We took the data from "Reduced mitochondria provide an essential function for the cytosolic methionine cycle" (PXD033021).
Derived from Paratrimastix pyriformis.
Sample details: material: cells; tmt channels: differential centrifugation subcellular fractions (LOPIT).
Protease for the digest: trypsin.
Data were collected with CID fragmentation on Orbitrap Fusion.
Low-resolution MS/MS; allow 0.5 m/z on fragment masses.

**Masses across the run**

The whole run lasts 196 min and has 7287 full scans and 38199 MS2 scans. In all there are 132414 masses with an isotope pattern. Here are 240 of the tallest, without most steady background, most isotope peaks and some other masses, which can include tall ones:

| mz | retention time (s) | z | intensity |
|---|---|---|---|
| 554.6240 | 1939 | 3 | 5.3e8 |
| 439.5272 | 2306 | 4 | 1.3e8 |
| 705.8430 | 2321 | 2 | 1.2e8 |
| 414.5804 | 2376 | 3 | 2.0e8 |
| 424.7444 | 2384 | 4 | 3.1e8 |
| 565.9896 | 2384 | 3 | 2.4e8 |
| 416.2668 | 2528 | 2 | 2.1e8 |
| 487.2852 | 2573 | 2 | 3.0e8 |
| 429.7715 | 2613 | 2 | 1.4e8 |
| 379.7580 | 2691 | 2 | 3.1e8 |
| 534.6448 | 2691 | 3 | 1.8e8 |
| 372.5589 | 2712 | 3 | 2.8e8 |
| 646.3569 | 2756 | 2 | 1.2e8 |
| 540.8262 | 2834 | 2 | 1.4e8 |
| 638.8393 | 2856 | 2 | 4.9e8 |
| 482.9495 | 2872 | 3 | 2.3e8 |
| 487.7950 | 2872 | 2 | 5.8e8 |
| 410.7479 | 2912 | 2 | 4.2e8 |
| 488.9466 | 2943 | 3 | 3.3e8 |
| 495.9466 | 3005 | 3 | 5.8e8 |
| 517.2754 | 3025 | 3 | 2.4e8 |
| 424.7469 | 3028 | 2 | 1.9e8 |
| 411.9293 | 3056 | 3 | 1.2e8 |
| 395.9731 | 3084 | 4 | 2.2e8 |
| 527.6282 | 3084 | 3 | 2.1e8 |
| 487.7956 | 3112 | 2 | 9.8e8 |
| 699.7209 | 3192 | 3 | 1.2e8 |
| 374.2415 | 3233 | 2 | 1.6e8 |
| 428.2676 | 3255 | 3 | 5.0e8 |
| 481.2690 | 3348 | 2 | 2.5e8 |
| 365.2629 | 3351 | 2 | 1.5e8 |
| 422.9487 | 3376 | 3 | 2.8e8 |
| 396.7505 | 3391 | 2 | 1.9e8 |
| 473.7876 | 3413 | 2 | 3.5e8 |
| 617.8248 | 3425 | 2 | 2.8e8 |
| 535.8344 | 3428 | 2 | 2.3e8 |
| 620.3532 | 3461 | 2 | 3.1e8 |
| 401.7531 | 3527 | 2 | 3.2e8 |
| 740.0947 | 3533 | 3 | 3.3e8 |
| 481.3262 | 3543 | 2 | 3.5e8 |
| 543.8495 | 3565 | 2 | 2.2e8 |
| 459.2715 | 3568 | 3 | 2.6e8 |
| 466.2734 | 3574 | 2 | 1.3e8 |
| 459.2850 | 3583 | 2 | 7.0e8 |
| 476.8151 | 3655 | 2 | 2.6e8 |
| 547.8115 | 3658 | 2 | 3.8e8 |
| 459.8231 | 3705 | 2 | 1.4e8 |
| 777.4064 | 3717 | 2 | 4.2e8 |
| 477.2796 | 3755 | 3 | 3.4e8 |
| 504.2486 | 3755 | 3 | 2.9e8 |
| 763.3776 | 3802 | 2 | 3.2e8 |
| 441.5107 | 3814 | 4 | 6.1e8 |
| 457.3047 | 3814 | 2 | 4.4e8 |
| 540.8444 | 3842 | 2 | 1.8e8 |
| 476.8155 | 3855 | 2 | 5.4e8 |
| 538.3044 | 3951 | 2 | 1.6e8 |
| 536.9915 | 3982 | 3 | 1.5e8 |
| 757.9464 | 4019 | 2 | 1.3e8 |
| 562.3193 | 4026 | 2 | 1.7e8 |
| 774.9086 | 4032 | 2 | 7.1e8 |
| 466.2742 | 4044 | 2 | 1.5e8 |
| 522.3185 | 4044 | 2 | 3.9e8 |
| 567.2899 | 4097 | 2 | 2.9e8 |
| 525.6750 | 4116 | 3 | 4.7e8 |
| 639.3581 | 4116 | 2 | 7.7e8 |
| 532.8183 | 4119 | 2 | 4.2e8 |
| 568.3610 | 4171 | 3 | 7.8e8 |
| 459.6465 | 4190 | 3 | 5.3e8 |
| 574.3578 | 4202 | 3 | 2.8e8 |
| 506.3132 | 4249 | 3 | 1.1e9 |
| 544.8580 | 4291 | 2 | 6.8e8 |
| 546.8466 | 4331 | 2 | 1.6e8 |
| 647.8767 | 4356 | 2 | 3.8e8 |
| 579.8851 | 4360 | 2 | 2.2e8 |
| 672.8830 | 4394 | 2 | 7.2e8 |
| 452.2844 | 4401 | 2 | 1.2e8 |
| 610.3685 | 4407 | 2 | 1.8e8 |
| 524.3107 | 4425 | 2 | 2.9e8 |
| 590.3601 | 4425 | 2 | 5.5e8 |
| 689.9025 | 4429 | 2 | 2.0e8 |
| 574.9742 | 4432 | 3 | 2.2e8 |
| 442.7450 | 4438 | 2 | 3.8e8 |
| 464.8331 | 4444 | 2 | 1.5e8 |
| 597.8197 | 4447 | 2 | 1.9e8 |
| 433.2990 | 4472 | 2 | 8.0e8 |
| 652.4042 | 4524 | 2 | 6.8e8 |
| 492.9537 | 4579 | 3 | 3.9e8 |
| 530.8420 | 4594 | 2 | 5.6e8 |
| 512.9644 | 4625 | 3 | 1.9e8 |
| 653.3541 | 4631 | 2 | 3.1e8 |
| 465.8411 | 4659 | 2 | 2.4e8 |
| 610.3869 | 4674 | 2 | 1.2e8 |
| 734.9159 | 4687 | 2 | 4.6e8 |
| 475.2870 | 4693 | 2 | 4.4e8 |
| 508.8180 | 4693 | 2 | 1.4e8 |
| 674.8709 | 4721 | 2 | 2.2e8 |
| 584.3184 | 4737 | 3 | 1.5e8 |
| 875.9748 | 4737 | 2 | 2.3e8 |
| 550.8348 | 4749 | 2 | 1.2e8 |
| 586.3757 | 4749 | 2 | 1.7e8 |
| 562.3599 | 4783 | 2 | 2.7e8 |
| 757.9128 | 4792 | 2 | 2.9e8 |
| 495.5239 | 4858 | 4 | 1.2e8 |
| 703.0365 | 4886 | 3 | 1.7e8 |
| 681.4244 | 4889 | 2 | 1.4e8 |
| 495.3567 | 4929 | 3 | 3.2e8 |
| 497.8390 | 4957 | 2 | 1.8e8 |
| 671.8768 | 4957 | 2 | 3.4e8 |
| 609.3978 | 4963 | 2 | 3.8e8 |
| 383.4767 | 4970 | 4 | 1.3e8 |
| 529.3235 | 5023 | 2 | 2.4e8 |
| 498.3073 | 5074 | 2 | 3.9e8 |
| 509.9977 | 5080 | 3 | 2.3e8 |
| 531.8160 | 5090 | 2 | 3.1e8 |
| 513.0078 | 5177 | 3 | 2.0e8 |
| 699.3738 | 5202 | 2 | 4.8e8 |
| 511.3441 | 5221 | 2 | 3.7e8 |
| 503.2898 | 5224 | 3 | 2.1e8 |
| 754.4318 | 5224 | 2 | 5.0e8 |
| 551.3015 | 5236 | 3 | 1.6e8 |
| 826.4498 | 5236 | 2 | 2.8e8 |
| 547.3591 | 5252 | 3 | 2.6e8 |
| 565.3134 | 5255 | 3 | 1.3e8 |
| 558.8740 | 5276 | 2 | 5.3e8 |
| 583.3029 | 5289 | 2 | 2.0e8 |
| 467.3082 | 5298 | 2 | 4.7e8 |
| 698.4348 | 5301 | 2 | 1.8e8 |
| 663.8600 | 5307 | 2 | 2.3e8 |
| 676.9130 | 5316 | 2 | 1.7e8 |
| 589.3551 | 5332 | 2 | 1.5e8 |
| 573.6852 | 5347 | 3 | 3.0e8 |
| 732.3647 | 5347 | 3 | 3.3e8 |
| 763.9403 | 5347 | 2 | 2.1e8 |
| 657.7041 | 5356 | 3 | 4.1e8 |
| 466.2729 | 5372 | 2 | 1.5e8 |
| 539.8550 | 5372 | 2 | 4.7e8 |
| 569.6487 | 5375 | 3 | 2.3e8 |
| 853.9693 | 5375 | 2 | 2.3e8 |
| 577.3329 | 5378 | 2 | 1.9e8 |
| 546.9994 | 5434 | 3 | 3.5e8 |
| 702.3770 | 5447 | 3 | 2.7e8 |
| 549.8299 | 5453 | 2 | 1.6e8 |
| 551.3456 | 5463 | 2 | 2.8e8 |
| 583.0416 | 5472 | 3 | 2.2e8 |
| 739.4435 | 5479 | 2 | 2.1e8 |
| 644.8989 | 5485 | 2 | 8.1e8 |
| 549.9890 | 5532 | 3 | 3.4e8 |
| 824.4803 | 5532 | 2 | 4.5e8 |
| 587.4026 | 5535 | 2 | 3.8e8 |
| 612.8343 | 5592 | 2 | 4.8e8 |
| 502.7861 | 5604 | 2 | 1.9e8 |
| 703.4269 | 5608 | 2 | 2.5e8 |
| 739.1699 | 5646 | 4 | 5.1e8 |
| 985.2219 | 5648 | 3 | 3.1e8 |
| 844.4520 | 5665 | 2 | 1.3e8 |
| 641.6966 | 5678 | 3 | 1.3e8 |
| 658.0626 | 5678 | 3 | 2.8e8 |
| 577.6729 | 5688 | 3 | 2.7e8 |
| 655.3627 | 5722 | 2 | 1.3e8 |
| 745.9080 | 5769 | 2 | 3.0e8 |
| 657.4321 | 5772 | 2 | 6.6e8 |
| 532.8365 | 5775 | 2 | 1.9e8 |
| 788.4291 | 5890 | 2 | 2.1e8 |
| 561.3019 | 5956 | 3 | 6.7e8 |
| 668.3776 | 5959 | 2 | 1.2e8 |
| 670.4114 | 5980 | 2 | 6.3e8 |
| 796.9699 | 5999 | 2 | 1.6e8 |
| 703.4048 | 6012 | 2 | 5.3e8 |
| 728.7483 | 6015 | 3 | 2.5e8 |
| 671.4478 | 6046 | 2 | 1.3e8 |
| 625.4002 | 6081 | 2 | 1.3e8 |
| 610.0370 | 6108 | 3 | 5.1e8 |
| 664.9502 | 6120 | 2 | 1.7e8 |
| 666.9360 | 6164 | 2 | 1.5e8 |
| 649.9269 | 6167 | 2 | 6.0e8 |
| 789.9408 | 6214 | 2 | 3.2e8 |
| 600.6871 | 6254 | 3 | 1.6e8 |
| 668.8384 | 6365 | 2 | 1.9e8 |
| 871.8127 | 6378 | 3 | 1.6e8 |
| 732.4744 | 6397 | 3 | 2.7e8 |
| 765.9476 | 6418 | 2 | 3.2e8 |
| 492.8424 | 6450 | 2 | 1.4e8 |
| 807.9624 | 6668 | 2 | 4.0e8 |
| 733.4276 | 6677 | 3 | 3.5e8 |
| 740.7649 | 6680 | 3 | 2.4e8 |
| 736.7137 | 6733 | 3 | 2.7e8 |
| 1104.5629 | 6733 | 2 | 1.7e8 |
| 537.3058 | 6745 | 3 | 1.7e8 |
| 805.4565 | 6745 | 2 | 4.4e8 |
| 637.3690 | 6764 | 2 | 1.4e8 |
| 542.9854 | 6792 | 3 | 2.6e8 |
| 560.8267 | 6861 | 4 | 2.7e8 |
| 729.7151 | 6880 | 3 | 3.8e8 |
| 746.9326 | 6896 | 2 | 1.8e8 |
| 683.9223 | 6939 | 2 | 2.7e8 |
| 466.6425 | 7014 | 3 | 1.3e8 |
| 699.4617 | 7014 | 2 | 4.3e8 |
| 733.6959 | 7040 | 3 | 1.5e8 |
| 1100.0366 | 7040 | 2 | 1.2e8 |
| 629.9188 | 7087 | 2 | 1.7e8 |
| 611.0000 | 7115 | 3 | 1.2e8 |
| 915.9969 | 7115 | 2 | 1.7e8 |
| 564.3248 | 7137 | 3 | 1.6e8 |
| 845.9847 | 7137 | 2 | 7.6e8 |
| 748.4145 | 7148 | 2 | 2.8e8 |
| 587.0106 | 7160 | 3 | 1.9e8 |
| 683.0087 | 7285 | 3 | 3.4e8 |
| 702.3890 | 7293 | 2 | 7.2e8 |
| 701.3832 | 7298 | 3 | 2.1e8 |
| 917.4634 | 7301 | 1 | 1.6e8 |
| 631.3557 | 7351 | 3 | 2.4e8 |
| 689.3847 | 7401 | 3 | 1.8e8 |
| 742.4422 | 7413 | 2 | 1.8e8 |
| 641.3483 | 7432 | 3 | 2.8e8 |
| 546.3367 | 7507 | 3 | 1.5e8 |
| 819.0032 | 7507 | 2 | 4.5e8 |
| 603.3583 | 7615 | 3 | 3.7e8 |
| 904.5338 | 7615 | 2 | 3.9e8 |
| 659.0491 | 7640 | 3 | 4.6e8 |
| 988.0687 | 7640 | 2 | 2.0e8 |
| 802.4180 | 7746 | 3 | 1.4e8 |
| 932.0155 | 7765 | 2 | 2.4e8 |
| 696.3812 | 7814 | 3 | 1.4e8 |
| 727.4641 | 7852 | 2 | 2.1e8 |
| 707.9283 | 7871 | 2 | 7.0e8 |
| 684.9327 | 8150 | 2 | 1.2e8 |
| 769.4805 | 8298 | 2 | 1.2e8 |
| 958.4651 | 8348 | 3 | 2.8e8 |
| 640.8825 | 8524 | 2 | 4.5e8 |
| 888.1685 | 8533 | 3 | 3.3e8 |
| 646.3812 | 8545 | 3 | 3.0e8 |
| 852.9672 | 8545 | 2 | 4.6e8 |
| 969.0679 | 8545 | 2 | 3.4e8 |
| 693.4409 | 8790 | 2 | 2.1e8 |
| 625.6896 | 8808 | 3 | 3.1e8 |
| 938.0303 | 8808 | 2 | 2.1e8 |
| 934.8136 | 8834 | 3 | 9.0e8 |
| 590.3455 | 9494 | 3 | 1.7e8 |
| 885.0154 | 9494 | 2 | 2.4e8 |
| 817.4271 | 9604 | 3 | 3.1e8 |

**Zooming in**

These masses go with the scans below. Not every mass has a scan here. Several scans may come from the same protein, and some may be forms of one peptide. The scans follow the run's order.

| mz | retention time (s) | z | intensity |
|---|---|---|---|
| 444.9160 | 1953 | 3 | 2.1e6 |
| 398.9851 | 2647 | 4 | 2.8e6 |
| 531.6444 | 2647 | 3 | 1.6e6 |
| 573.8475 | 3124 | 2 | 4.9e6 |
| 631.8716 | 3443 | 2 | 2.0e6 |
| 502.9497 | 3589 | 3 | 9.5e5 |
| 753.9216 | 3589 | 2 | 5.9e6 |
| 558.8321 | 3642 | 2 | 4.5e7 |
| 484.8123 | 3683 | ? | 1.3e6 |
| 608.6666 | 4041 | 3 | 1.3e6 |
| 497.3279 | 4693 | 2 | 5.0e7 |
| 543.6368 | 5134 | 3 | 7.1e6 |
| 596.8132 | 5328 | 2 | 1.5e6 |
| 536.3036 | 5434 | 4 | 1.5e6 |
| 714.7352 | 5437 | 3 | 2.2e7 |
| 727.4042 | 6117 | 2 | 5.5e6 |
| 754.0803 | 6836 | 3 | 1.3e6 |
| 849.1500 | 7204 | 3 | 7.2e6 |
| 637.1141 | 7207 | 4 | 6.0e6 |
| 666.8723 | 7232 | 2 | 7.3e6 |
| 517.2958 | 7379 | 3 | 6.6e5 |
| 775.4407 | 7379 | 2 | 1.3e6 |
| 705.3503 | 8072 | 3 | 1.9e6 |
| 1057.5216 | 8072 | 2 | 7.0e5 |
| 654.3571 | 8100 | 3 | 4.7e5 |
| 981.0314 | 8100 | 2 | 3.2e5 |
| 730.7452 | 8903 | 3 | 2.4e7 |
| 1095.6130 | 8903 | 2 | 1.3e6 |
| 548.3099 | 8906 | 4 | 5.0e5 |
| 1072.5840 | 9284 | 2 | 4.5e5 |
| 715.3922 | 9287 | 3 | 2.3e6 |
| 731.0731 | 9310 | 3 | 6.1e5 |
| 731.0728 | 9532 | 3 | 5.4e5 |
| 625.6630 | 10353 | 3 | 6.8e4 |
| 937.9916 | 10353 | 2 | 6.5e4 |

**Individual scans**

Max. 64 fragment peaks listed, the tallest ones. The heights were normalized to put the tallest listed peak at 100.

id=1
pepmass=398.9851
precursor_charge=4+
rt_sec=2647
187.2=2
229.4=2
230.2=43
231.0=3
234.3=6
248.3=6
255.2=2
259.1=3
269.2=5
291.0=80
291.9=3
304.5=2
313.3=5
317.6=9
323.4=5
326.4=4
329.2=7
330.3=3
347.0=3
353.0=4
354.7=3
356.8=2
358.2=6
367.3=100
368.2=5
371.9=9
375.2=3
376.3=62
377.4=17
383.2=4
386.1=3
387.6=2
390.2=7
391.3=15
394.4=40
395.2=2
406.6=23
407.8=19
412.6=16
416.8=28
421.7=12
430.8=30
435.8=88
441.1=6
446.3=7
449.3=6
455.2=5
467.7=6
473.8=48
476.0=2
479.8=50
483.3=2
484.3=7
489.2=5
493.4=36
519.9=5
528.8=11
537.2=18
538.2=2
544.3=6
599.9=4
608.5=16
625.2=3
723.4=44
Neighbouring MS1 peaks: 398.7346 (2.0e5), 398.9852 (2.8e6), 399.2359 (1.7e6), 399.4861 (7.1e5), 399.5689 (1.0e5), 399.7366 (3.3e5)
Peak labels:
376.3 y1 +K(tmt)
367.3 y2(2+) +K(tmt)
435.8 y3(2+) +H
493.4 y4(2+) +D
528.8 y5(2+) +A
537.2 b2 +(tmt)-FC(cam)
608.5 b3 +A
723.4 b4 +D
430.8 b5(2+) +H
421.7 b5-18(2+)
406.6 y6(3+) or b6(3+)
394.4 p-18(4+)
538.2 b2+i
Ranking:
* (tmt)-FC(cam)ADHK(tmt)K(tmt) 99%
From: Alpha-actinin A (PAPYR_10900, A0ABQ8U4V7)

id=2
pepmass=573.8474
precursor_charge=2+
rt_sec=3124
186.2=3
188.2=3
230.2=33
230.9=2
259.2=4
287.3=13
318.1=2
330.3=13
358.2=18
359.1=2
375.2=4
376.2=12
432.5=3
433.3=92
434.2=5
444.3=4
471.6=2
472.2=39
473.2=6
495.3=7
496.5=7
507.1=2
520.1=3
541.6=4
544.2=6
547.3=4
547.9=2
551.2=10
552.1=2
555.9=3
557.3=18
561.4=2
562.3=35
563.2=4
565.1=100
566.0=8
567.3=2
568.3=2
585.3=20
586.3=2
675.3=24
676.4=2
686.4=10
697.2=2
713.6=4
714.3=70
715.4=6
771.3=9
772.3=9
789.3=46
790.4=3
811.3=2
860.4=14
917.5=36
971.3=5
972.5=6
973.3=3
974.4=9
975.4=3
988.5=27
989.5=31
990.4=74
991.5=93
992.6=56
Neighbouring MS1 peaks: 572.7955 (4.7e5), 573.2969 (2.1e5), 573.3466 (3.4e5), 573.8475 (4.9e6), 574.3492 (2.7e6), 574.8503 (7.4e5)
Peak labels:
376.2 y1 +K(tmt)
433.3 y2 +G
562.3 y3 +E
675.3 y4 +L
789.3 y5 +N
860.4 y6 +A
287.3 b1 +(tmt)-G
358.2 b2 +A
472.2 b3 +N
585.3 b4 +L
714.3 b5 +E
771.3 b6 +G
544.2 y3-18
259.2 a1
330.3 a2
444.3 a3
686.4 a5
565.1 p-18(2+)
359.1 b2+i
434.2 y2+i
473.2 b3+i
563.2 y3+i
586.3 b4+i
676.4 y4+i
715.4 b5+i
790.4 y5+i
Ranking:
* (tmt)-GANLEGK(tmt) 99%
From: Alpha-actinin A (PAPYR_10900, A0ABQ8U4V7)

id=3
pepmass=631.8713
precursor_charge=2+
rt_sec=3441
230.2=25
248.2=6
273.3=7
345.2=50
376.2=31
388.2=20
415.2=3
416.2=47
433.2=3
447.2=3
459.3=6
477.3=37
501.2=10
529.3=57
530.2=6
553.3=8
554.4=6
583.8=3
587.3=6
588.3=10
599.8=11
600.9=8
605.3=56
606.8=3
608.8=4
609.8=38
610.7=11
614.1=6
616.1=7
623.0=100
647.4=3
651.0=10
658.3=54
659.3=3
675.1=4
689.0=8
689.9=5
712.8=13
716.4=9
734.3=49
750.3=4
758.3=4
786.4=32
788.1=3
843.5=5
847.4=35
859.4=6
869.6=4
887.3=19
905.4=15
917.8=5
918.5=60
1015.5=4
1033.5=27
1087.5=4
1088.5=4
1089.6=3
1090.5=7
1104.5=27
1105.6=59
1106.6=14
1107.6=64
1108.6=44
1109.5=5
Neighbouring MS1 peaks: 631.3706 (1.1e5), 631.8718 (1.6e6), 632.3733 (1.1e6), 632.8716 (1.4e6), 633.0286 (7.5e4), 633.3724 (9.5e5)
Peak labels:
376.2 y1 +K(tmt)
734.3 y5
847.4 y6 +L
918.5 y7 +A
345.2 b1 +(tmt)-D
416.2 b2 +A
529.3 b3 +L
758.3 b6 +TGA
887.3 b7 +E
716.4 y5-18
388.2 a2
501.2 a3
859.4 a7
623.0 p-18(2+)
530.2 b3+i
Ranking:
* (tmt)-DALTGAEK(tmt) 50%
From: Reticulon-like protein (PAPYR_7504, A0ABQ8UCW7), if the peptide is right

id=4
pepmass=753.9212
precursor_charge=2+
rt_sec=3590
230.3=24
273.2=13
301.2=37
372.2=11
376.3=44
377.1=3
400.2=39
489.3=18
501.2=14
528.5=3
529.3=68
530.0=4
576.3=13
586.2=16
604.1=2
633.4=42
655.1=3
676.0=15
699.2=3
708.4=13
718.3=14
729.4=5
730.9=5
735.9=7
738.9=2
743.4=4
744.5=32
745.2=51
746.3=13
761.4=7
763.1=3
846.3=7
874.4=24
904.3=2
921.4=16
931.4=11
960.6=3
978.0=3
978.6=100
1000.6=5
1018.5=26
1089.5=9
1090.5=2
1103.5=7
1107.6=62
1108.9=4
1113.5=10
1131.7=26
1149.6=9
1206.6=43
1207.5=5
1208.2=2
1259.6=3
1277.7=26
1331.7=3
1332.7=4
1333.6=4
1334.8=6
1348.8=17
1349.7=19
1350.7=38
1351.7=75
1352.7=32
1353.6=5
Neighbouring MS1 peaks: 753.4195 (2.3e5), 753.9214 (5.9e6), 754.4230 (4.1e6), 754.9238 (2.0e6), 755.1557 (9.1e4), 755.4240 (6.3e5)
Peak labels:
376.3 y1 +K(tmt)
489.3 y2 +L
576.3 y3 +S
633.4 y4 +G
761.4 y5 +Q
921.4 y6 +C(cam)
978.6 y7 +G
1107.6 y8 +E
1206.6 y9 +V
301.2 b1 +(tmt)-A
400.2 b2 +V
529.3 b3 +E
586.2 b4 +G
874.4 b6 +C(cam)Q
931.4 b7 +G
1018.5 b8 +S
1131.7 b9 +L
743.4 y5-18
904.3 y6-17
1089.5 y8-18
1000.6 b8-18
1113.5 b9-18
273.2 a1
372.2 a2
501.2 a3
718.3 a5
846.3 a6
1103.5 a9
745.2 p-18(2+)
1207.5 y9+i
Ranking:
* (tmt)-AVEGC(cam)QGSLK(tmt) 99%
From: Alpha-actinin A (PAPYR_10900, A0ABQ8U4V7)

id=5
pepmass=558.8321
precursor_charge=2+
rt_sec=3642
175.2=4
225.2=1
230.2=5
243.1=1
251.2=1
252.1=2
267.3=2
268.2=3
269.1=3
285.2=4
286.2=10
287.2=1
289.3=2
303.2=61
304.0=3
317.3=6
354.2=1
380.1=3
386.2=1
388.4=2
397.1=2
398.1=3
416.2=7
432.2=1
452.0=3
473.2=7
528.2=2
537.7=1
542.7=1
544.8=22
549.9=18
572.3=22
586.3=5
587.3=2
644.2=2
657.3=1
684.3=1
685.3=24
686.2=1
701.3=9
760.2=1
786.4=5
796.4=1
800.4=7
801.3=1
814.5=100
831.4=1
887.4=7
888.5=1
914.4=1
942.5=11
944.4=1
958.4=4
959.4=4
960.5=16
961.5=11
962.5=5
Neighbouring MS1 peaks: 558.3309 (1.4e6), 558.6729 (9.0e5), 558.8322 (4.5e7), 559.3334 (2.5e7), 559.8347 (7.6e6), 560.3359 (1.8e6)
Peak labels:
175.2 y1 +R
303.2 y2 +Q
701.3 y6
800.4 y7 +V
317.3 b1 +(tmt)-S
416.2 b2 +V
473.2 b3 +G
572.3 b4 +V
685.3 b5 +L
814.5 b6 +E
942.5 b7 +Q
285.2 y2-18
286.2 y2-17
528.2 y4-17
398.1 b2-18
388.4 a2
786.4 a6
549.9 p-18(2+)
686.2 b5+i
801.3 y7+i
Ranking:
* (tmt)-SVGVLEQR 99%
From: Alpha-actinin A (PAPYR_10900, A0ABQ8U4V7)

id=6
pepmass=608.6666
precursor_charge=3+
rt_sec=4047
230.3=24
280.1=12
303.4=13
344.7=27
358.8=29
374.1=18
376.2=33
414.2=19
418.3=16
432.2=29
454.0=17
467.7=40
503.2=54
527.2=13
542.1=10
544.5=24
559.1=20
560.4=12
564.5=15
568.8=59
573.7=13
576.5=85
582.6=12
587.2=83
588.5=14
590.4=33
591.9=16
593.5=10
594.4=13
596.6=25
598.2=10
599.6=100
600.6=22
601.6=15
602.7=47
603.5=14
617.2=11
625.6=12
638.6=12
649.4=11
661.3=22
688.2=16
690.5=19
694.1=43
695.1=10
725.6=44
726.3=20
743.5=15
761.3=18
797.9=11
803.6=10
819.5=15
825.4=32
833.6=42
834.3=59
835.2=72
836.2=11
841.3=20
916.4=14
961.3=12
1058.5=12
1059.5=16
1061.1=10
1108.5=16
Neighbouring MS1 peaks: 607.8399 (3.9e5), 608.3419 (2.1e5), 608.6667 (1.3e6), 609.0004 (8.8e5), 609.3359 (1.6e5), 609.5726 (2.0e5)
Peak labels:
374.1 y3 +AQR
503.2 y4 +E
617.2 y5 +N
688.2 y6 +A
344.7 y6(2+)
819.5 y7 +M
961.3 y9 +AA
1108.5 y10 +F
587.2 b1 +(tmt)-K(tmt)
358.8 b2(2+) +E
432.2 b3(2+) +F
467.7 b4(2+) +A
568.8 b6(2+) +AM
661.3 b8(2+) +AN
725.6 b9(2+) +E
761.3 b10(2+) +A
825.4 b11(2+) +Q
602.7 p-18(3+)
Ranking:
* (tmt)-K(tmt)EFAAMANEAQR 99%
From: Alpha-actinin A (PAPYR_10900, A0ABQ8U4V7)

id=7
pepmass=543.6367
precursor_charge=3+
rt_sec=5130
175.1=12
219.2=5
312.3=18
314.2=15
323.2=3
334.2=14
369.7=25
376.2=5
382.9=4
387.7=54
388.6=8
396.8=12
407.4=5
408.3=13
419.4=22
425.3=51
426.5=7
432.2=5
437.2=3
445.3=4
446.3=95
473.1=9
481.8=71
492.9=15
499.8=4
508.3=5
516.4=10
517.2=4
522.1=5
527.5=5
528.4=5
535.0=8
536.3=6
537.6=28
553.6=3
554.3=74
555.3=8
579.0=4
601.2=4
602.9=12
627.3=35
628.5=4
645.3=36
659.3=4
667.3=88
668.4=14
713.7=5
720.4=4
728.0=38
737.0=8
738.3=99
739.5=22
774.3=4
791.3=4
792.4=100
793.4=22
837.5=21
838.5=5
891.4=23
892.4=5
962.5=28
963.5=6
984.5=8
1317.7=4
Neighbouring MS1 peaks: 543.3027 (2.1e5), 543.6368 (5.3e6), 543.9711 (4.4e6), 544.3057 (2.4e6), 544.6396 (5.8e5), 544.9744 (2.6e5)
Peak labels:
175.1 y1 +R
312.3 y2 +H
425.3 y3 +I
554.3 y4 +E
667.3 y5 +L
334.2 y5(2+)
738.3 y6 +A
369.7 y6(2+)
837.5 y7 +V
419.4 y7(2+)
984.5 y8 +F
492.9 y8(2+)
579.0 y10(2+) +AT
645.3 b4
792.4 b5 +F
396.8 b5(2+)
891.4 b6 +V
446.3 b6(2+)
962.5 b7 +A
481.8 b7(2+)
602.9 b9(2+) +LE
1317.7 b10 +I
659.3 b10(2+)
728.0 b11(2+) +H
720.4 y6-18
774.3 b5-18
437.2 b6-18(2+)
445.3 a2
537.6 p-18(3+)
555.3 y4+i
668.4 y5+i
739.5 y6+i
793.4 b5+i
838.5 y7+i
892.4 b6+i
963.5 b7+i
Ranking:
* (tmt)-ENATFVALEIHR 99%
From: Alpha-actinin A (PAPYR_10900, A0ABQ8U4V7)

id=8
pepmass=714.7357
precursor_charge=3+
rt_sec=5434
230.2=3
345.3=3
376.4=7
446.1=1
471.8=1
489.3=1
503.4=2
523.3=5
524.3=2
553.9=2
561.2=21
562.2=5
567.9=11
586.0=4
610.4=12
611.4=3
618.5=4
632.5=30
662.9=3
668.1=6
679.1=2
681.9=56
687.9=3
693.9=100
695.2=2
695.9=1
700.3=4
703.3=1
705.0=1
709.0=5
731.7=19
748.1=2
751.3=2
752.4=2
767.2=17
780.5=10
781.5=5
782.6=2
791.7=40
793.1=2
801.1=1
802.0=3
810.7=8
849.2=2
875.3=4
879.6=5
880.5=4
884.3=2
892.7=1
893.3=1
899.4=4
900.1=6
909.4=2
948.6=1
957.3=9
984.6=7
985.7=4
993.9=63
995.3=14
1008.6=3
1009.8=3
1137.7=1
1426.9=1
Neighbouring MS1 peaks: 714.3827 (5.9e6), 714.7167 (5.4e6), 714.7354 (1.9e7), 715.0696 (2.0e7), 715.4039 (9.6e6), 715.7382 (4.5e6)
Peak labels:
376.4 y1 +K(tmt)
523.3 y2 +F
610.4 y3 +S
780.5 y5 +VA
879.6 y6 +V
1008.6 y7 +E
1137.7 y8 +E
791.7 y10(2+) +SK(tmt)
849.2 y11(2+) +D
899.4 y12(2+) +T
345.3 b1 +(tmt)-D
561.2 b3 +TD
503.4 b5(2+) +SK(tmt)
567.9 b6(2+) +E
632.5 b7(2+) +E
681.9 b8(2+) +V
731.7 b9(2+) +V
767.2 b10(2+) +A
810.7 b11(2+) +S
524.3 y2+i
562.2 b3+i
611.4 y3+i
781.5 y5+i
880.5 y6+i
Ranking:
* (tmt)-DTDSK(tmt)EEVVASFK(tmt) 99%
From: Alpha-actinin A (PAPYR_10900, A0ABQ8U4V7)

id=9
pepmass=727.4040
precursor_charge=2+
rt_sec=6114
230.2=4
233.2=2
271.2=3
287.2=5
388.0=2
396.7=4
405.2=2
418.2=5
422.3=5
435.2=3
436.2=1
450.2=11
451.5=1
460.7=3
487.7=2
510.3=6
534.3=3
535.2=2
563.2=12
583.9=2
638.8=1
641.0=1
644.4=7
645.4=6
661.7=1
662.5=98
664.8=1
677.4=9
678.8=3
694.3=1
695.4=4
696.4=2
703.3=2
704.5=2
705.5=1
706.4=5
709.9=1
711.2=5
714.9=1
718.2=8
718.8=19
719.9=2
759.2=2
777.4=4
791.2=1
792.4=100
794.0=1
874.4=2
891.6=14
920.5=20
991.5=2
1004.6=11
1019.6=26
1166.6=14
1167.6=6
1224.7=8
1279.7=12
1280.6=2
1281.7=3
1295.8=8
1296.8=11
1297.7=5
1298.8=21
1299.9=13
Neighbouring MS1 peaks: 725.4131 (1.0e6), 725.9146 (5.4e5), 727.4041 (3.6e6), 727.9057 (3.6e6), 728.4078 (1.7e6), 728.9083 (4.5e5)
Peak labels:
435.2 y3 +FLR
534.3 y4 +V
662.5 y5 +Q
777.4 y6 +D
891.6 y7 +N
1004.6 y8 +L
287.2 b1 +(tmt)-G
450.2 b2 +Y
563.2 b3 +L
677.4 b4 +N
792.4 b5 +D
920.5 b6 +Q
1019.6 b7 +V
1166.6 b8 +F
1279.7 b9 +L
271.2 y2-17
418.2 y3-17
644.4 y5-18
422.3 a2
991.5 a7
718.2 p-18(2+)
1280.6 b9+i
Ranking:
* (tmt)-GYLNDQVFLR 99%
From: Alpha-actinin A (PAPYR_10900, A0ABQ8U4V7)

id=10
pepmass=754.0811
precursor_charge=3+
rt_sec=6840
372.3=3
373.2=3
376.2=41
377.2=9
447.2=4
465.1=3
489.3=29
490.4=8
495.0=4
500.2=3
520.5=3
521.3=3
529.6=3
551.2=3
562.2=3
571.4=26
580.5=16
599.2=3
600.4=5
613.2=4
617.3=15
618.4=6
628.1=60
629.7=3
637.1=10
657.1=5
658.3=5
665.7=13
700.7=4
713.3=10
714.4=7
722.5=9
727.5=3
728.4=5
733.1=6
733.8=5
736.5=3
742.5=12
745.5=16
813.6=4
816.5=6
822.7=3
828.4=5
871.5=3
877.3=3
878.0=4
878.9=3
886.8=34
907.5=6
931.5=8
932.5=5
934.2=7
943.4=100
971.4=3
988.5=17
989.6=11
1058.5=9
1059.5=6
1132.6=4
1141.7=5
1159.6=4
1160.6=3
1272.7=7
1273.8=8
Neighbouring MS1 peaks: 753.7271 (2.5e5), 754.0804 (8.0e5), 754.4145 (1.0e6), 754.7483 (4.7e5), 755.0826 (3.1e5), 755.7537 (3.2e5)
Peak labels:
376.2 y1 +K(tmt)
489.3 y2 +L
617.3 y3 +Q
745.5 y4 +Q
816.5 y5 +A
931.5 y6 +D
988.5 y7 +G
551.2 y8(2+) +L
372.3 b2 +(tmt)-AA
713.3 b5 +PML
828.4 b6 +D
1058.5 b8 +TE
1159.6 b9 +T
580.5 b9(2+)
1272.7 b10 +L
637.1 b10(2+)
665.7 b11(2+) +G
886.8 b15(2+)
943.4 b16(2+) +L
728.4 y4-17
571.4 b9-18(2+)
628.1 b10-18(2+)
377.2 y1+i
490.4 y2+i
618.4 y3+i
932.5 y6+i
989.6 y7+i
1059.5 b8+i
1160.6 b9+i
Ranking:
* (tmt)-AAPMLDTETLGDAQQLK(tmt) 99%
From: Alpha-actinin A (PAPYR_10900, A0ABQ8U4V7)

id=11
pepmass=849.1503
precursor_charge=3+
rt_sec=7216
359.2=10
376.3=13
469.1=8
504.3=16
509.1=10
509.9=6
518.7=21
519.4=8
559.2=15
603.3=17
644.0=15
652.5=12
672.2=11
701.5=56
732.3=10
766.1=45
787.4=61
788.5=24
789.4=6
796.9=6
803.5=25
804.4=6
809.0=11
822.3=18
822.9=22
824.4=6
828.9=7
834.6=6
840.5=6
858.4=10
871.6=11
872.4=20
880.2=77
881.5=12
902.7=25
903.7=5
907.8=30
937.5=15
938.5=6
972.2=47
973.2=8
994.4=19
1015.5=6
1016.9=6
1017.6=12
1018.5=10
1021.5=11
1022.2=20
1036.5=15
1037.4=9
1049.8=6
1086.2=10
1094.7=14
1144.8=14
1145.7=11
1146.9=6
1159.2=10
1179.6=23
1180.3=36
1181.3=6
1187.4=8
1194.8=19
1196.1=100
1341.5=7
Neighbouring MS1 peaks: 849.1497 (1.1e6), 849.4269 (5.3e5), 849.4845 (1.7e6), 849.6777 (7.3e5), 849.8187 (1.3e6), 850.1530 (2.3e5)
Peak labels:
376.3 y1 +K(tmt)
504.3 y2 +Q
603.3 y3 +V
732.3 y4 +E
803.5 y5 +A
902.7 y6 +V
1015.5 y7 +I
1144.8 y8 +E
809.0 y10(2+) +K(tmt)D
880.2 y12(2+) +AA
937.5 y13(2+) +D
994.4 y14(2+) +I
359.2 b1 +(tmt)-E
559.2 b3 +AE
672.2 b4 +I
787.4 b5 +D
858.4 b6 +A
644.0 b8(2+) +AK(tmt)
701.5 b9(2+) +D
766.1 b10(2+) +E
822.9 b11(2+) +I
872.4 b12(2+) +V
907.8 b13(2+) +A
972.2 b14(2+) +E
1021.5 b15(2+) +V
840.5 b6-18
788.5 b5+i
804.4 y5+i
903.7 y6+i
1145.7 y8+i
Ranking:
* (tmt)-EAEIDAAK(tmt)DEIVAEVQK(tmt) 99%
From: Alpha-actinin A (PAPYR_10900, A0ABQ8U4V7)

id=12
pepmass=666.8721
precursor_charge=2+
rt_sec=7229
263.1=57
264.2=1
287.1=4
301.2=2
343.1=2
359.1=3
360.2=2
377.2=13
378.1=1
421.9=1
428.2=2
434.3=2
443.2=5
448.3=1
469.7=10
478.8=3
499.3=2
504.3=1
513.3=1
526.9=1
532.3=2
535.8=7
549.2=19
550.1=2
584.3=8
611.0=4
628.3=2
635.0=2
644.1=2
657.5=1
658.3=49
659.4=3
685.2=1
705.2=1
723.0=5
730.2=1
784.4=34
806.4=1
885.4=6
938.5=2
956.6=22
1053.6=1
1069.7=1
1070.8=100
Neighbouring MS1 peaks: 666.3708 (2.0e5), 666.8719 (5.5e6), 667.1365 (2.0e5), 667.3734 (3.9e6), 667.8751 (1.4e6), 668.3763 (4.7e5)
Peak labels:
263.1 y2 +PF
377.2 y3 +N
549.2 y5 +TA
628.3 b4
784.4 b6 +GV
885.4 b7 +T
956.6 b8 +A
1070.8 b9 +N
359.1 y3-18
532.3 y5-17
938.5 b8-18
378.1 y3+i
550.1 y5+i
Ranking:
* (tmt)-VVAEGVTANPF 99%
From: Alpha-actinin A (PAPYR_10900, A0ABQ8U4V7)

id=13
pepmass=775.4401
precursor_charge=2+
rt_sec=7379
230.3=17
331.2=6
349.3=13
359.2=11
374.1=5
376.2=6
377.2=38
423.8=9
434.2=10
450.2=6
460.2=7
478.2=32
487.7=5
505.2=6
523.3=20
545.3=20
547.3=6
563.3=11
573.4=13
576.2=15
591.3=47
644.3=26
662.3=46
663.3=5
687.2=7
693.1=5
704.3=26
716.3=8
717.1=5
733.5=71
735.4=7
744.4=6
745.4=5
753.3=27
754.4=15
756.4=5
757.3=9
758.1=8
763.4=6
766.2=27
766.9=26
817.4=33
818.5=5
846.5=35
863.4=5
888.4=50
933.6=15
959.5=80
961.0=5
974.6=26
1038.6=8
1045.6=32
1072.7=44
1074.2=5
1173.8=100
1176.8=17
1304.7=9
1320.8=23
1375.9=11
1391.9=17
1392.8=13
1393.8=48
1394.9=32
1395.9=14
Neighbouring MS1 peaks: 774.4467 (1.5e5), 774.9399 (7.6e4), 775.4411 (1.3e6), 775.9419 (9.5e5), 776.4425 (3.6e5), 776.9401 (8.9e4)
Peak labels:
374.1 y3 +QAR
505.2 y4 +M
576.2 y5 +A
704.3 y6 +Q
817.4 y7 +L
888.4 y8 +A
959.5 y9 +A
1072.7 y10 +L
1173.8 y11 +T
377.2 b1 +(tmt)-F
478.2 b2 +T
591.3 b3 +L
662.3 b4 +A
733.5 b5 +A
846.5 b6 +L
974.6 b7 +Q
1045.6 b8 +A
1176.8 b9 +M
1304.7 b10 +Q
1375.9 b11 +A
687.2 y6-17
460.2 b2-18
573.4 b3-18
644.3 b4-18
349.3 a1
450.2 a2
563.3 a3
766.2 p-18(2+)
663.3 b4+i
Ranking:
* (tmt)-FTLAALQAMQAR 99%
From: Alpha-actinin A (PAPYR_10900, A0ABQ8U4V7)

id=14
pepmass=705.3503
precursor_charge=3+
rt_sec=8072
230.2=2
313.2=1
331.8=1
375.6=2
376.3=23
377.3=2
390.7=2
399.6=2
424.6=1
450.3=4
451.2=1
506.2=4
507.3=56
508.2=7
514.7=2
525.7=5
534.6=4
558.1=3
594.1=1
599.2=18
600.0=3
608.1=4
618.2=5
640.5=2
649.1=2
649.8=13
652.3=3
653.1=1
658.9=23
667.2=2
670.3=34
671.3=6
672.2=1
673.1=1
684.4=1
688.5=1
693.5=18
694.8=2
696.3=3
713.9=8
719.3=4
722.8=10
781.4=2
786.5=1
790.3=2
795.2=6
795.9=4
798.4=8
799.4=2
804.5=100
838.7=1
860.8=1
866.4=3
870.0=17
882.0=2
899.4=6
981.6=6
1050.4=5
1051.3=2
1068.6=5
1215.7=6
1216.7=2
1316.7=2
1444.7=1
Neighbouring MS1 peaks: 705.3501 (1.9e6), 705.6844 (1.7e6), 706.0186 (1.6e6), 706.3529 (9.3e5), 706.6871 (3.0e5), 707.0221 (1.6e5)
Peak labels:
376.3 y1 +K(tmt)
507.3 y2 +M
670.3 y3 +Y
798.4 y4 +Q
899.4 y5 +T
450.3 y5(2+)
618.2 b3 +(tmt)-DC(cam)I
719.3 b4 +T
866.4 b5 +F
981.6 b6 +D
1068.6 b7 +S
1215.7 b8 +F
658.9 b9(2+) +T
1444.7 b10 +Q
722.8 b10(2+)
804.5 b11(2+) +Y
870.0 b12(2+) +M
652.3 y3-18
1050.4 b7-18
525.7 b7-18(2+)
599.2 b8-18(2+)
649.8 b9-18(2+)
713.9 b10-18(2+)
377.3 y1+i
508.2 y2+i
653.1 y3-18+i
671.3 y3+i
799.4 y4+i
1051.3 b7-18+i
1216.7 b8+i
Ranking:
* (tmt)-DC(cam)ITFDSFTQYMK(tmt) 99%
From: Alpha-actinin A (PAPYR_10900, A0ABQ8U4V7)

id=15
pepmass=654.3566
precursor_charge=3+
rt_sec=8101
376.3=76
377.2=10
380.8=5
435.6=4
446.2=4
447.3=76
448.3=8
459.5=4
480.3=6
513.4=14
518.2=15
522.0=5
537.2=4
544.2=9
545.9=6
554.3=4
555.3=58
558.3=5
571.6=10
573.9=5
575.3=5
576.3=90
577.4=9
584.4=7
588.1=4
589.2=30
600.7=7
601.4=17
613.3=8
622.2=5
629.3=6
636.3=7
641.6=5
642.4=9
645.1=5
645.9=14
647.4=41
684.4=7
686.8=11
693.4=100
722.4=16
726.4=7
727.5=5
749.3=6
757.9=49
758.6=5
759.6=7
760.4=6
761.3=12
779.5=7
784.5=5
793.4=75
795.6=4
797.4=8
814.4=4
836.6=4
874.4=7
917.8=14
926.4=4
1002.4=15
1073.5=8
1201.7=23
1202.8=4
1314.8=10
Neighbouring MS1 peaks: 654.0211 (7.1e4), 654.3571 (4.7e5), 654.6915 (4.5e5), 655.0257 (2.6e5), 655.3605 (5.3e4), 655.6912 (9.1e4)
Peak labels:
376.3 y1 +K(tmt)
447.3 y2 +A
576.3 y3 +E
647.4 y4 +A
380.8 y5(2+) +L
480.3 y7(2+) +AQ
544.2 y8(2+) +Q
686.8 y11(2+) +GDL
722.4 y12(2+) +A
836.6 y14(2+) +DL
518.2 b5
589.2 b6 +A
761.3 b8 +GD
874.4 b9 +L
1002.4 b10 +Q
1073.5 b11 +A
537.2 b11(2+)
1201.7 b12 +Q
693.4 b14(2+) +LA
757.9 b15(2+) +E
793.4 b16(2+) +A
558.3 y3-18
684.4 b14-18(2+)
448.3 y2+i
577.4 y3+i
1202.8 b12+i
Ranking:
* AFADLAGDLQAQLAEAK(tmt) 99%
From: Alpha-actinin A (PAPYR_10900, A0ABQ8U4V7)

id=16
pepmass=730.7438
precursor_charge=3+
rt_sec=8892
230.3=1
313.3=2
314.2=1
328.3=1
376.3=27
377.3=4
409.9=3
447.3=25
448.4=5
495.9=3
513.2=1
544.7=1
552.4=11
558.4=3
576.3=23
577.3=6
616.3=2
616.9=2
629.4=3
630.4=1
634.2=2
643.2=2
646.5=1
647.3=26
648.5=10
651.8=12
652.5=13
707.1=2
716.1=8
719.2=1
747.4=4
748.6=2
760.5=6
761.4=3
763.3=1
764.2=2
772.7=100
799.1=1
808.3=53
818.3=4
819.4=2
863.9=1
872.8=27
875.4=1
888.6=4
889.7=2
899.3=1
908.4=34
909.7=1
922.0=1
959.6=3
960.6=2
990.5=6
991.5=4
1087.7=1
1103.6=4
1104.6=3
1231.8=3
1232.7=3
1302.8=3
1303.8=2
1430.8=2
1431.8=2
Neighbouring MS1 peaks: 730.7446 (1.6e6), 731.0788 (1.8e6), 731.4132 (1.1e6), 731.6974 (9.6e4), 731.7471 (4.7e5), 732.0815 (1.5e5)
Relative to scan 15, this peptide measures about 229.16 Da heavier. Shared peaks include scan 15's y1, y2, y3 and y4. Moved by the same mass: that scan's b5 to 747.4, b6 to 818.3, b8 to 990.5, b9 to 1103.6, b10 to 1231.8.
Peak labels:
376.3 y1 +K(tmt)
447.3 y2 +A
576.3 y3 +E
647.3 y4 +A
760.5 y5 +L
888.6 y6 +Q
959.6 y7 +A
634.2 b4
747.4 b5 +L
818.3 b6 +A
990.5 b8 +GD
495.9 b8(2+)
1103.6 b9 +L
552.4 b9(2+)
1231.8 b10 +Q
1302.8 b11 +A
651.8 b11(2+)
1430.8 b12 +Q
716.1 b12(2+)
772.7 b13(2+) +L
808.3 b14(2+) +A
872.8 b15(2+) +E
908.4 b16(2+) +A
558.4 y3-18
629.4 y4-18
377.3 y1+i
577.3 y3+i
630.4 y4-18+i
648.5 y4+i
748.6 b5+i
761.4 y5+i
819.4 b6+i
889.7 y6+i
960.6 y7+i
991.5 b8+i
1104.6 b9+i
1232.7 b10+i
1303.8 b11+i
1431.8 b12+i
Ranking:
* (tmt)-AFADLAGDLQAQLAEAK(tmt) 99%
From: Alpha-actinin A (PAPYR_10900, A0ABQ8U4V7)

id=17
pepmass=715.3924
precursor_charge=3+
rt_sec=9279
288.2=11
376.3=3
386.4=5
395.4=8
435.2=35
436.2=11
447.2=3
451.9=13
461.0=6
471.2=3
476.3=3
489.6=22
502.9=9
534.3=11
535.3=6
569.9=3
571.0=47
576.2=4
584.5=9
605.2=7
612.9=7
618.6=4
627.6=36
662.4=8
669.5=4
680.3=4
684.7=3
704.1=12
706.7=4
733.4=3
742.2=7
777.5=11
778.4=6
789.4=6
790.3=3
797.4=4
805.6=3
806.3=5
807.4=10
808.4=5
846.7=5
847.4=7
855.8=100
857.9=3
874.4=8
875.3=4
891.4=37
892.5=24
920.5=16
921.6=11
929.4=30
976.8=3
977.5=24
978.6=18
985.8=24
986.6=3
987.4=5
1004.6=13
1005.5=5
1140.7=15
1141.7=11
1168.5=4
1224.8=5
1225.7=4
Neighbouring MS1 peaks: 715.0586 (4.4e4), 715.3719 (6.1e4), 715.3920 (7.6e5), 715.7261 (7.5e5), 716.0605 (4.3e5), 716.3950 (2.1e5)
Compared with scan 9, this peptide measures about 690.36 Da heavier. The peaks in common include that scan's y3, y4, y5, y6, y7 and y8. Shifted by that mass: scan 9's b1 to 977.5 (b7 here), b2 to 1140.7 (b8 here).
Peak labels:
288.2 y2 +LR
435.2 y3 +F
534.3 y4 +V
662.4 y5 +Q
777.5 y6 +D
891.4 y7 +N
1004.6 y8 +L
502.9 y8(2+)
584.5 y9(2+) +Y
612.9 y10(2+) +G
669.5 y11(2+) +L
476.3 b2 +(tmt)-FV
605.2 b3 +E
807.4 b5 +TT
920.5 b6 +L
977.5 b7 +G
1140.7 b8 +Y
571.0 b8(2+)
627.6 b9(2+) +L
855.8 b13(2+)
929.4 b14(2+) +F
985.8 b15(2+) +L
874.4 y7-17
789.4 b5-18
436.2 y3+i
778.4 y6+i
790.3 b5-18+i
808.4 b5+i
875.3 y7-17+i
892.5 y7+i
921.6 b6+i
978.6 b7+i
1005.5 y8+i
1141.7 b8+i
Ranking:
* (tmt)-FVETTLGYLNDQVFLR 99%
From: Alpha-actinin A (PAPYR_10900, A0ABQ8U4V7)

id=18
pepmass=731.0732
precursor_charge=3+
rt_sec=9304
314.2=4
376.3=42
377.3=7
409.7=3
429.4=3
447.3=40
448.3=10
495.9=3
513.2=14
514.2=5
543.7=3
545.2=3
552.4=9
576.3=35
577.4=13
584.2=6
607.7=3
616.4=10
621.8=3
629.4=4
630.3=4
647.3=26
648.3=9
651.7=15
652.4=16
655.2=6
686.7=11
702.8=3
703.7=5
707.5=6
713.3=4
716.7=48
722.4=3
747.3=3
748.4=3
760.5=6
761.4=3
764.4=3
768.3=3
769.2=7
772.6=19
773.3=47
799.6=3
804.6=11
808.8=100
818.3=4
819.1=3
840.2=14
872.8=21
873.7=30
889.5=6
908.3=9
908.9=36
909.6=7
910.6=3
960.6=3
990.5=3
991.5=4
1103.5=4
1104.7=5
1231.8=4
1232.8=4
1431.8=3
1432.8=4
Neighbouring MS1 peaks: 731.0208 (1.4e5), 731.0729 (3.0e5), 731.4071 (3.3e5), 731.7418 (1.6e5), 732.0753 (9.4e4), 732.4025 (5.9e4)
Against scan 16, this peptide measures about 0.99 Da heavier. The peaks in common include scan 16's b10, b11(2+), b14(2+), y1, y2, y3, y4 and y5.
Peak labels:
376.3 y1 +K(tmt)
447.3 y2 +A
576.3 y3 +E
647.3 y4 +A
760.5 y5 +L
889.5 y6 +Q(deam)
960.6 y7 +A
747.3 b5
818.3 b6 +A
990.5 b8 +GD
495.9 b8(2+)
1103.5 b9 +L
552.4 b9(2+)
1231.8 b10 +Q
616.4 b10(2+)
651.7 b11(2+) +A
1431.8 b12 +Q(deam)
716.7 b12(2+)
773.3 b13(2+) +L
808.8 b14(2+) +A
908.9 b16(2+) +EA
629.4 y4-18
872.8 b15(2+) or y15(2+)
377.3 y1+i
577.4 y3+i
648.3 y4+i
761.4 y5+i
819.1 b6+i
1232.8 b10+i
Ranking:
* (tmt)-AFADLAGDLQAQ(deam)LAEAK(tmt) 98%
From: Alpha-actinin A (PAPYR_10900, A0ABQ8U4V7)

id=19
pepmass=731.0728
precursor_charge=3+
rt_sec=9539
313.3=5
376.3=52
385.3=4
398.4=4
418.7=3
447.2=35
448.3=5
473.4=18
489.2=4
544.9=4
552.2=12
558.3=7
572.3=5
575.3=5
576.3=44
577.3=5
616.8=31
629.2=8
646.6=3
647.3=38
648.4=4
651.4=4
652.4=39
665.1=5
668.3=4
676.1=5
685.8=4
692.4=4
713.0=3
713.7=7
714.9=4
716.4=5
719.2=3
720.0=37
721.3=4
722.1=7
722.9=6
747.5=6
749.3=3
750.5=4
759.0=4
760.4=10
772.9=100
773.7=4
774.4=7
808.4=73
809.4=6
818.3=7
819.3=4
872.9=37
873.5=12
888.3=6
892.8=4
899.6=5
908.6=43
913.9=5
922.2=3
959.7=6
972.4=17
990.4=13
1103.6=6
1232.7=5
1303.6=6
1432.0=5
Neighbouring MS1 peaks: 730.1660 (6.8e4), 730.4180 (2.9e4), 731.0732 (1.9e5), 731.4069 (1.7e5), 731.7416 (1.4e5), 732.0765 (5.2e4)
The same precursor as scan 18, but 4 min later. A modification may sit on another residue here, which would move the fragments between the two sites. Shared peaks include that scan's b13(2+), b14(2+), b16(2+), y1, y2, y3, y4 and y5.
Peak labels:
376.3 y1 +K(tmt)
447.2 y2 +A
576.3 y3 +E
647.3 y4 +A
760.4 y5 +L
544.9 y8(2+) +Q(deam)AQ
747.5 b5
818.3 b6 +A
990.4 b8 +GD
1103.6 b9 +L
552.2 b9(2+)
616.8 b10(2+) +Q(deam)
1303.6 b11 +A
652.4 b11(2+)
716.4 b12(2+) +Q
772.9 b13(2+) +L
808.4 b14(2+) +A
908.6 b16(2+) +EA
558.3 y3-18
972.4 b8-18
872.9 b15(2+) or y15(2+)
577.3 y3+i
648.4 y4+i
819.3 b6+i
Ranking:
* (tmt)-AFADLAGDLQ(deam)AQLAEAK(tmt) 99%
From: Alpha-actinin A (PAPYR_10900, A0ABQ8U4V7)

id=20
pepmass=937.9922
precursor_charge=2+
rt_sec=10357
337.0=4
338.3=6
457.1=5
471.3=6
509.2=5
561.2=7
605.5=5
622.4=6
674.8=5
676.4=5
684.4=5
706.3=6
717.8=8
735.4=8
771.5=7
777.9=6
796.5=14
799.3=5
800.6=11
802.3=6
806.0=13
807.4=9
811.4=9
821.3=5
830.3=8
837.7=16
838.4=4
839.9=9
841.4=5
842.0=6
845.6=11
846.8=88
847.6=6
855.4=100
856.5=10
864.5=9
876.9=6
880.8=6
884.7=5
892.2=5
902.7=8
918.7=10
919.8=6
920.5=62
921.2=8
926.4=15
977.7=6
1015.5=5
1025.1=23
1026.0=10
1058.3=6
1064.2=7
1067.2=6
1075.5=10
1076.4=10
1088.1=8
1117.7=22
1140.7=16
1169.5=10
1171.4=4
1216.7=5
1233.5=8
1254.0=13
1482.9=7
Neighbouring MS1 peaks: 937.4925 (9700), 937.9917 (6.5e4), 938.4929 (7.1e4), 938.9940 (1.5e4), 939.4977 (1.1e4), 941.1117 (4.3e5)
Compared with scan 17, this peptide measures about 269.19 Da lighter. Recurring here: scan 17's b3, b5, b6, b7 and b8. Moved by the same mass: scan 17's y7 to 622.4 (y5 here), y8 to 735.4 (y6 here).
Peak labels:
622.4 y5
735.4 y6 +L
1169.5 y10
605.5 b3 +(tmt)-FVE
706.3 b4 +T
807.4 b5 +T
920.5 b6 +L
977.7 b7 +G
1140.7 b8 +Y
1482.9 b11 +LND
902.7 b6-18
Ranking:
* (tmt)-FVETTLGYLNDQVF 99%
From: Alpha-actinin A (PAPYR_10900, A0ABQ8U4V7)

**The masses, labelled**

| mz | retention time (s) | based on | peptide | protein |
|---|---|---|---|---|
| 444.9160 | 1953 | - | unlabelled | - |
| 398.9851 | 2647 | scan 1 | (tmt)-FC(cam)ADHK(tmt)K(tmt) | Alpha-actinin A (A0ABQ8U4V7) |
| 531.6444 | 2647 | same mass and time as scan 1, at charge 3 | (tmt)-FC(cam)ADHK(tmt)K(tmt) | Alpha-actinin A (A0ABQ8U4V7) |
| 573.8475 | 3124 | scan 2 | (tmt)-GANLEGK(tmt) | Alpha-actinin A (A0ABQ8U4V7) |
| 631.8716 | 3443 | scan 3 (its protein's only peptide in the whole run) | (tmt)-DALTGAEK(tmt) (only a guess) | Reticulon-like protein (A0ABQ8UCW7), if the peptide is right (rests on one peptide) |
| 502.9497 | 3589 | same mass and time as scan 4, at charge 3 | (tmt)-AVEGC(cam)QGSLK(tmt) | Alpha-actinin A (A0ABQ8U4V7) |
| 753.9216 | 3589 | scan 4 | (tmt)-AVEGC(cam)QGSLK(tmt) | Alpha-actinin A (A0ABQ8U4V7) |
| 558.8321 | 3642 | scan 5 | (tmt)-SVGVLEQR | Alpha-actinin A (A0ABQ8U4V7) |
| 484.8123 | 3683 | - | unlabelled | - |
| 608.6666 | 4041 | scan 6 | (tmt)-K(tmt)EFAAMANEAQR | Alpha-actinin A (A0ABQ8U4V7) |
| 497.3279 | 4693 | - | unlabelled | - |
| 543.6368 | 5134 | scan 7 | (tmt)-ENATFVALEIHR | Alpha-actinin A (A0ABQ8U4V7) |
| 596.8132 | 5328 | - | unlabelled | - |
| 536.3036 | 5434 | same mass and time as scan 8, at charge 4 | (tmt)-DTDSK(tmt)EEVVASFK(tmt) | Alpha-actinin A (A0ABQ8U4V7) |
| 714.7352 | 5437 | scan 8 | (tmt)-DTDSK(tmt)EEVVASFK(tmt) | Alpha-actinin A (A0ABQ8U4V7) |
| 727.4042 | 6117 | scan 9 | (tmt)-GYLNDQVFLR | Alpha-actinin A (A0ABQ8U4V7) |
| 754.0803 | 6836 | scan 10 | (tmt)-AAPMLDTETLGDAQQLK(tmt) | Alpha-actinin A (A0ABQ8U4V7) |
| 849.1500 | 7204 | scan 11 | (tmt)-EAEIDAAK(tmt)DEIVAEVQK(tmt) | Alpha-actinin A (A0ABQ8U4V7) |
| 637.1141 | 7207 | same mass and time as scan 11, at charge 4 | (tmt)-EAEIDAAK(tmt)DEIVAEVQK(tmt) | Alpha-actinin A (A0ABQ8U4V7) |
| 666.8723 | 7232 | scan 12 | (tmt)-VVAEGVTANPF | Alpha-actinin A (A0ABQ8U4V7) |
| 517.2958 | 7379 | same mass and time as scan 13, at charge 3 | (tmt)-FTLAALQAMQAR | Alpha-actinin A (A0ABQ8U4V7) |
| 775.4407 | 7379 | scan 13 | (tmt)-FTLAALQAMQAR | Alpha-actinin A (A0ABQ8U4V7) |
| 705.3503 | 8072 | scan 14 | (tmt)-DC(cam)ITFDSFTQYMK(tmt) | Alpha-actinin A (A0ABQ8U4V7) |
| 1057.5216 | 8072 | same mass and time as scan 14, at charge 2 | (tmt)-DC(cam)ITFDSFTQYMK(tmt) | Alpha-actinin A (A0ABQ8U4V7) |
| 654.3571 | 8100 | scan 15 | AFADLAGDLQAQLAEAK(tmt) | Alpha-actinin A (A0ABQ8U4V7) |
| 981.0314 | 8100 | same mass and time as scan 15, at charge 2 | AFADLAGDLQAQLAEAK(tmt) | Alpha-actinin A (A0ABQ8U4V7) |
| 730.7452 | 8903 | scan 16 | (tmt)-AFADLAGDLQAQLAEAK(tmt) | Alpha-actinin A (A0ABQ8U4V7) |
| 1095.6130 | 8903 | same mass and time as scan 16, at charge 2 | (tmt)-AFADLAGDLQAQLAEAK(tmt) | Alpha-actinin A (A0ABQ8U4V7) |
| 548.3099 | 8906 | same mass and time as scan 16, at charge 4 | (tmt)-AFADLAGDLQAQLAEAK(tmt) | Alpha-actinin A (A0ABQ8U4V7) |
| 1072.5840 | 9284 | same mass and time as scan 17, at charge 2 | (tmt)-FVETTLGYLNDQVFLR | Alpha-actinin A (A0ABQ8U4V7) |
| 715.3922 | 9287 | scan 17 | (tmt)-FVETTLGYLNDQVFLR | Alpha-actinin A (A0ABQ8U4V7) |
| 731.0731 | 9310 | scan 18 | (tmt)-AFADLAGDLQAQ(deam)LAEAK(tmt) | Alpha-actinin A (A0ABQ8U4V7) |
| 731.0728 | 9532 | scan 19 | (tmt)-AFADLAGDLQ(deam)AQLAEAK(tmt) | Alpha-actinin A (A0ABQ8U4V7) |
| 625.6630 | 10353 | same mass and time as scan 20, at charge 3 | (tmt)-FVETTLGYLNDQVF | Alpha-actinin A (A0ABQ8U4V7) |
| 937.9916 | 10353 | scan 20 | (tmt)-FVETTLGYLNDQVF | Alpha-actinin A (A0ABQ8U4V7) |

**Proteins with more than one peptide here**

- Scans 1, 2, 4, 5, 6, 7, 8, 9, 10, 11, 12, 13, 14, 15, 16, 17, 18, 19 and 20: 16 peptides of Alpha-actinin A (PAPYR_10900, A0ABQ8U4V7). These scans cover residues 540-551, 753-764, 987-996, 1040-1051, 1160-1175, 1217-1233, 1261-1271, 1324-1347, 1350-1366, 1403-1410, 1475-1487, 1492-1504 and 1520-1526 of its 1554 residues.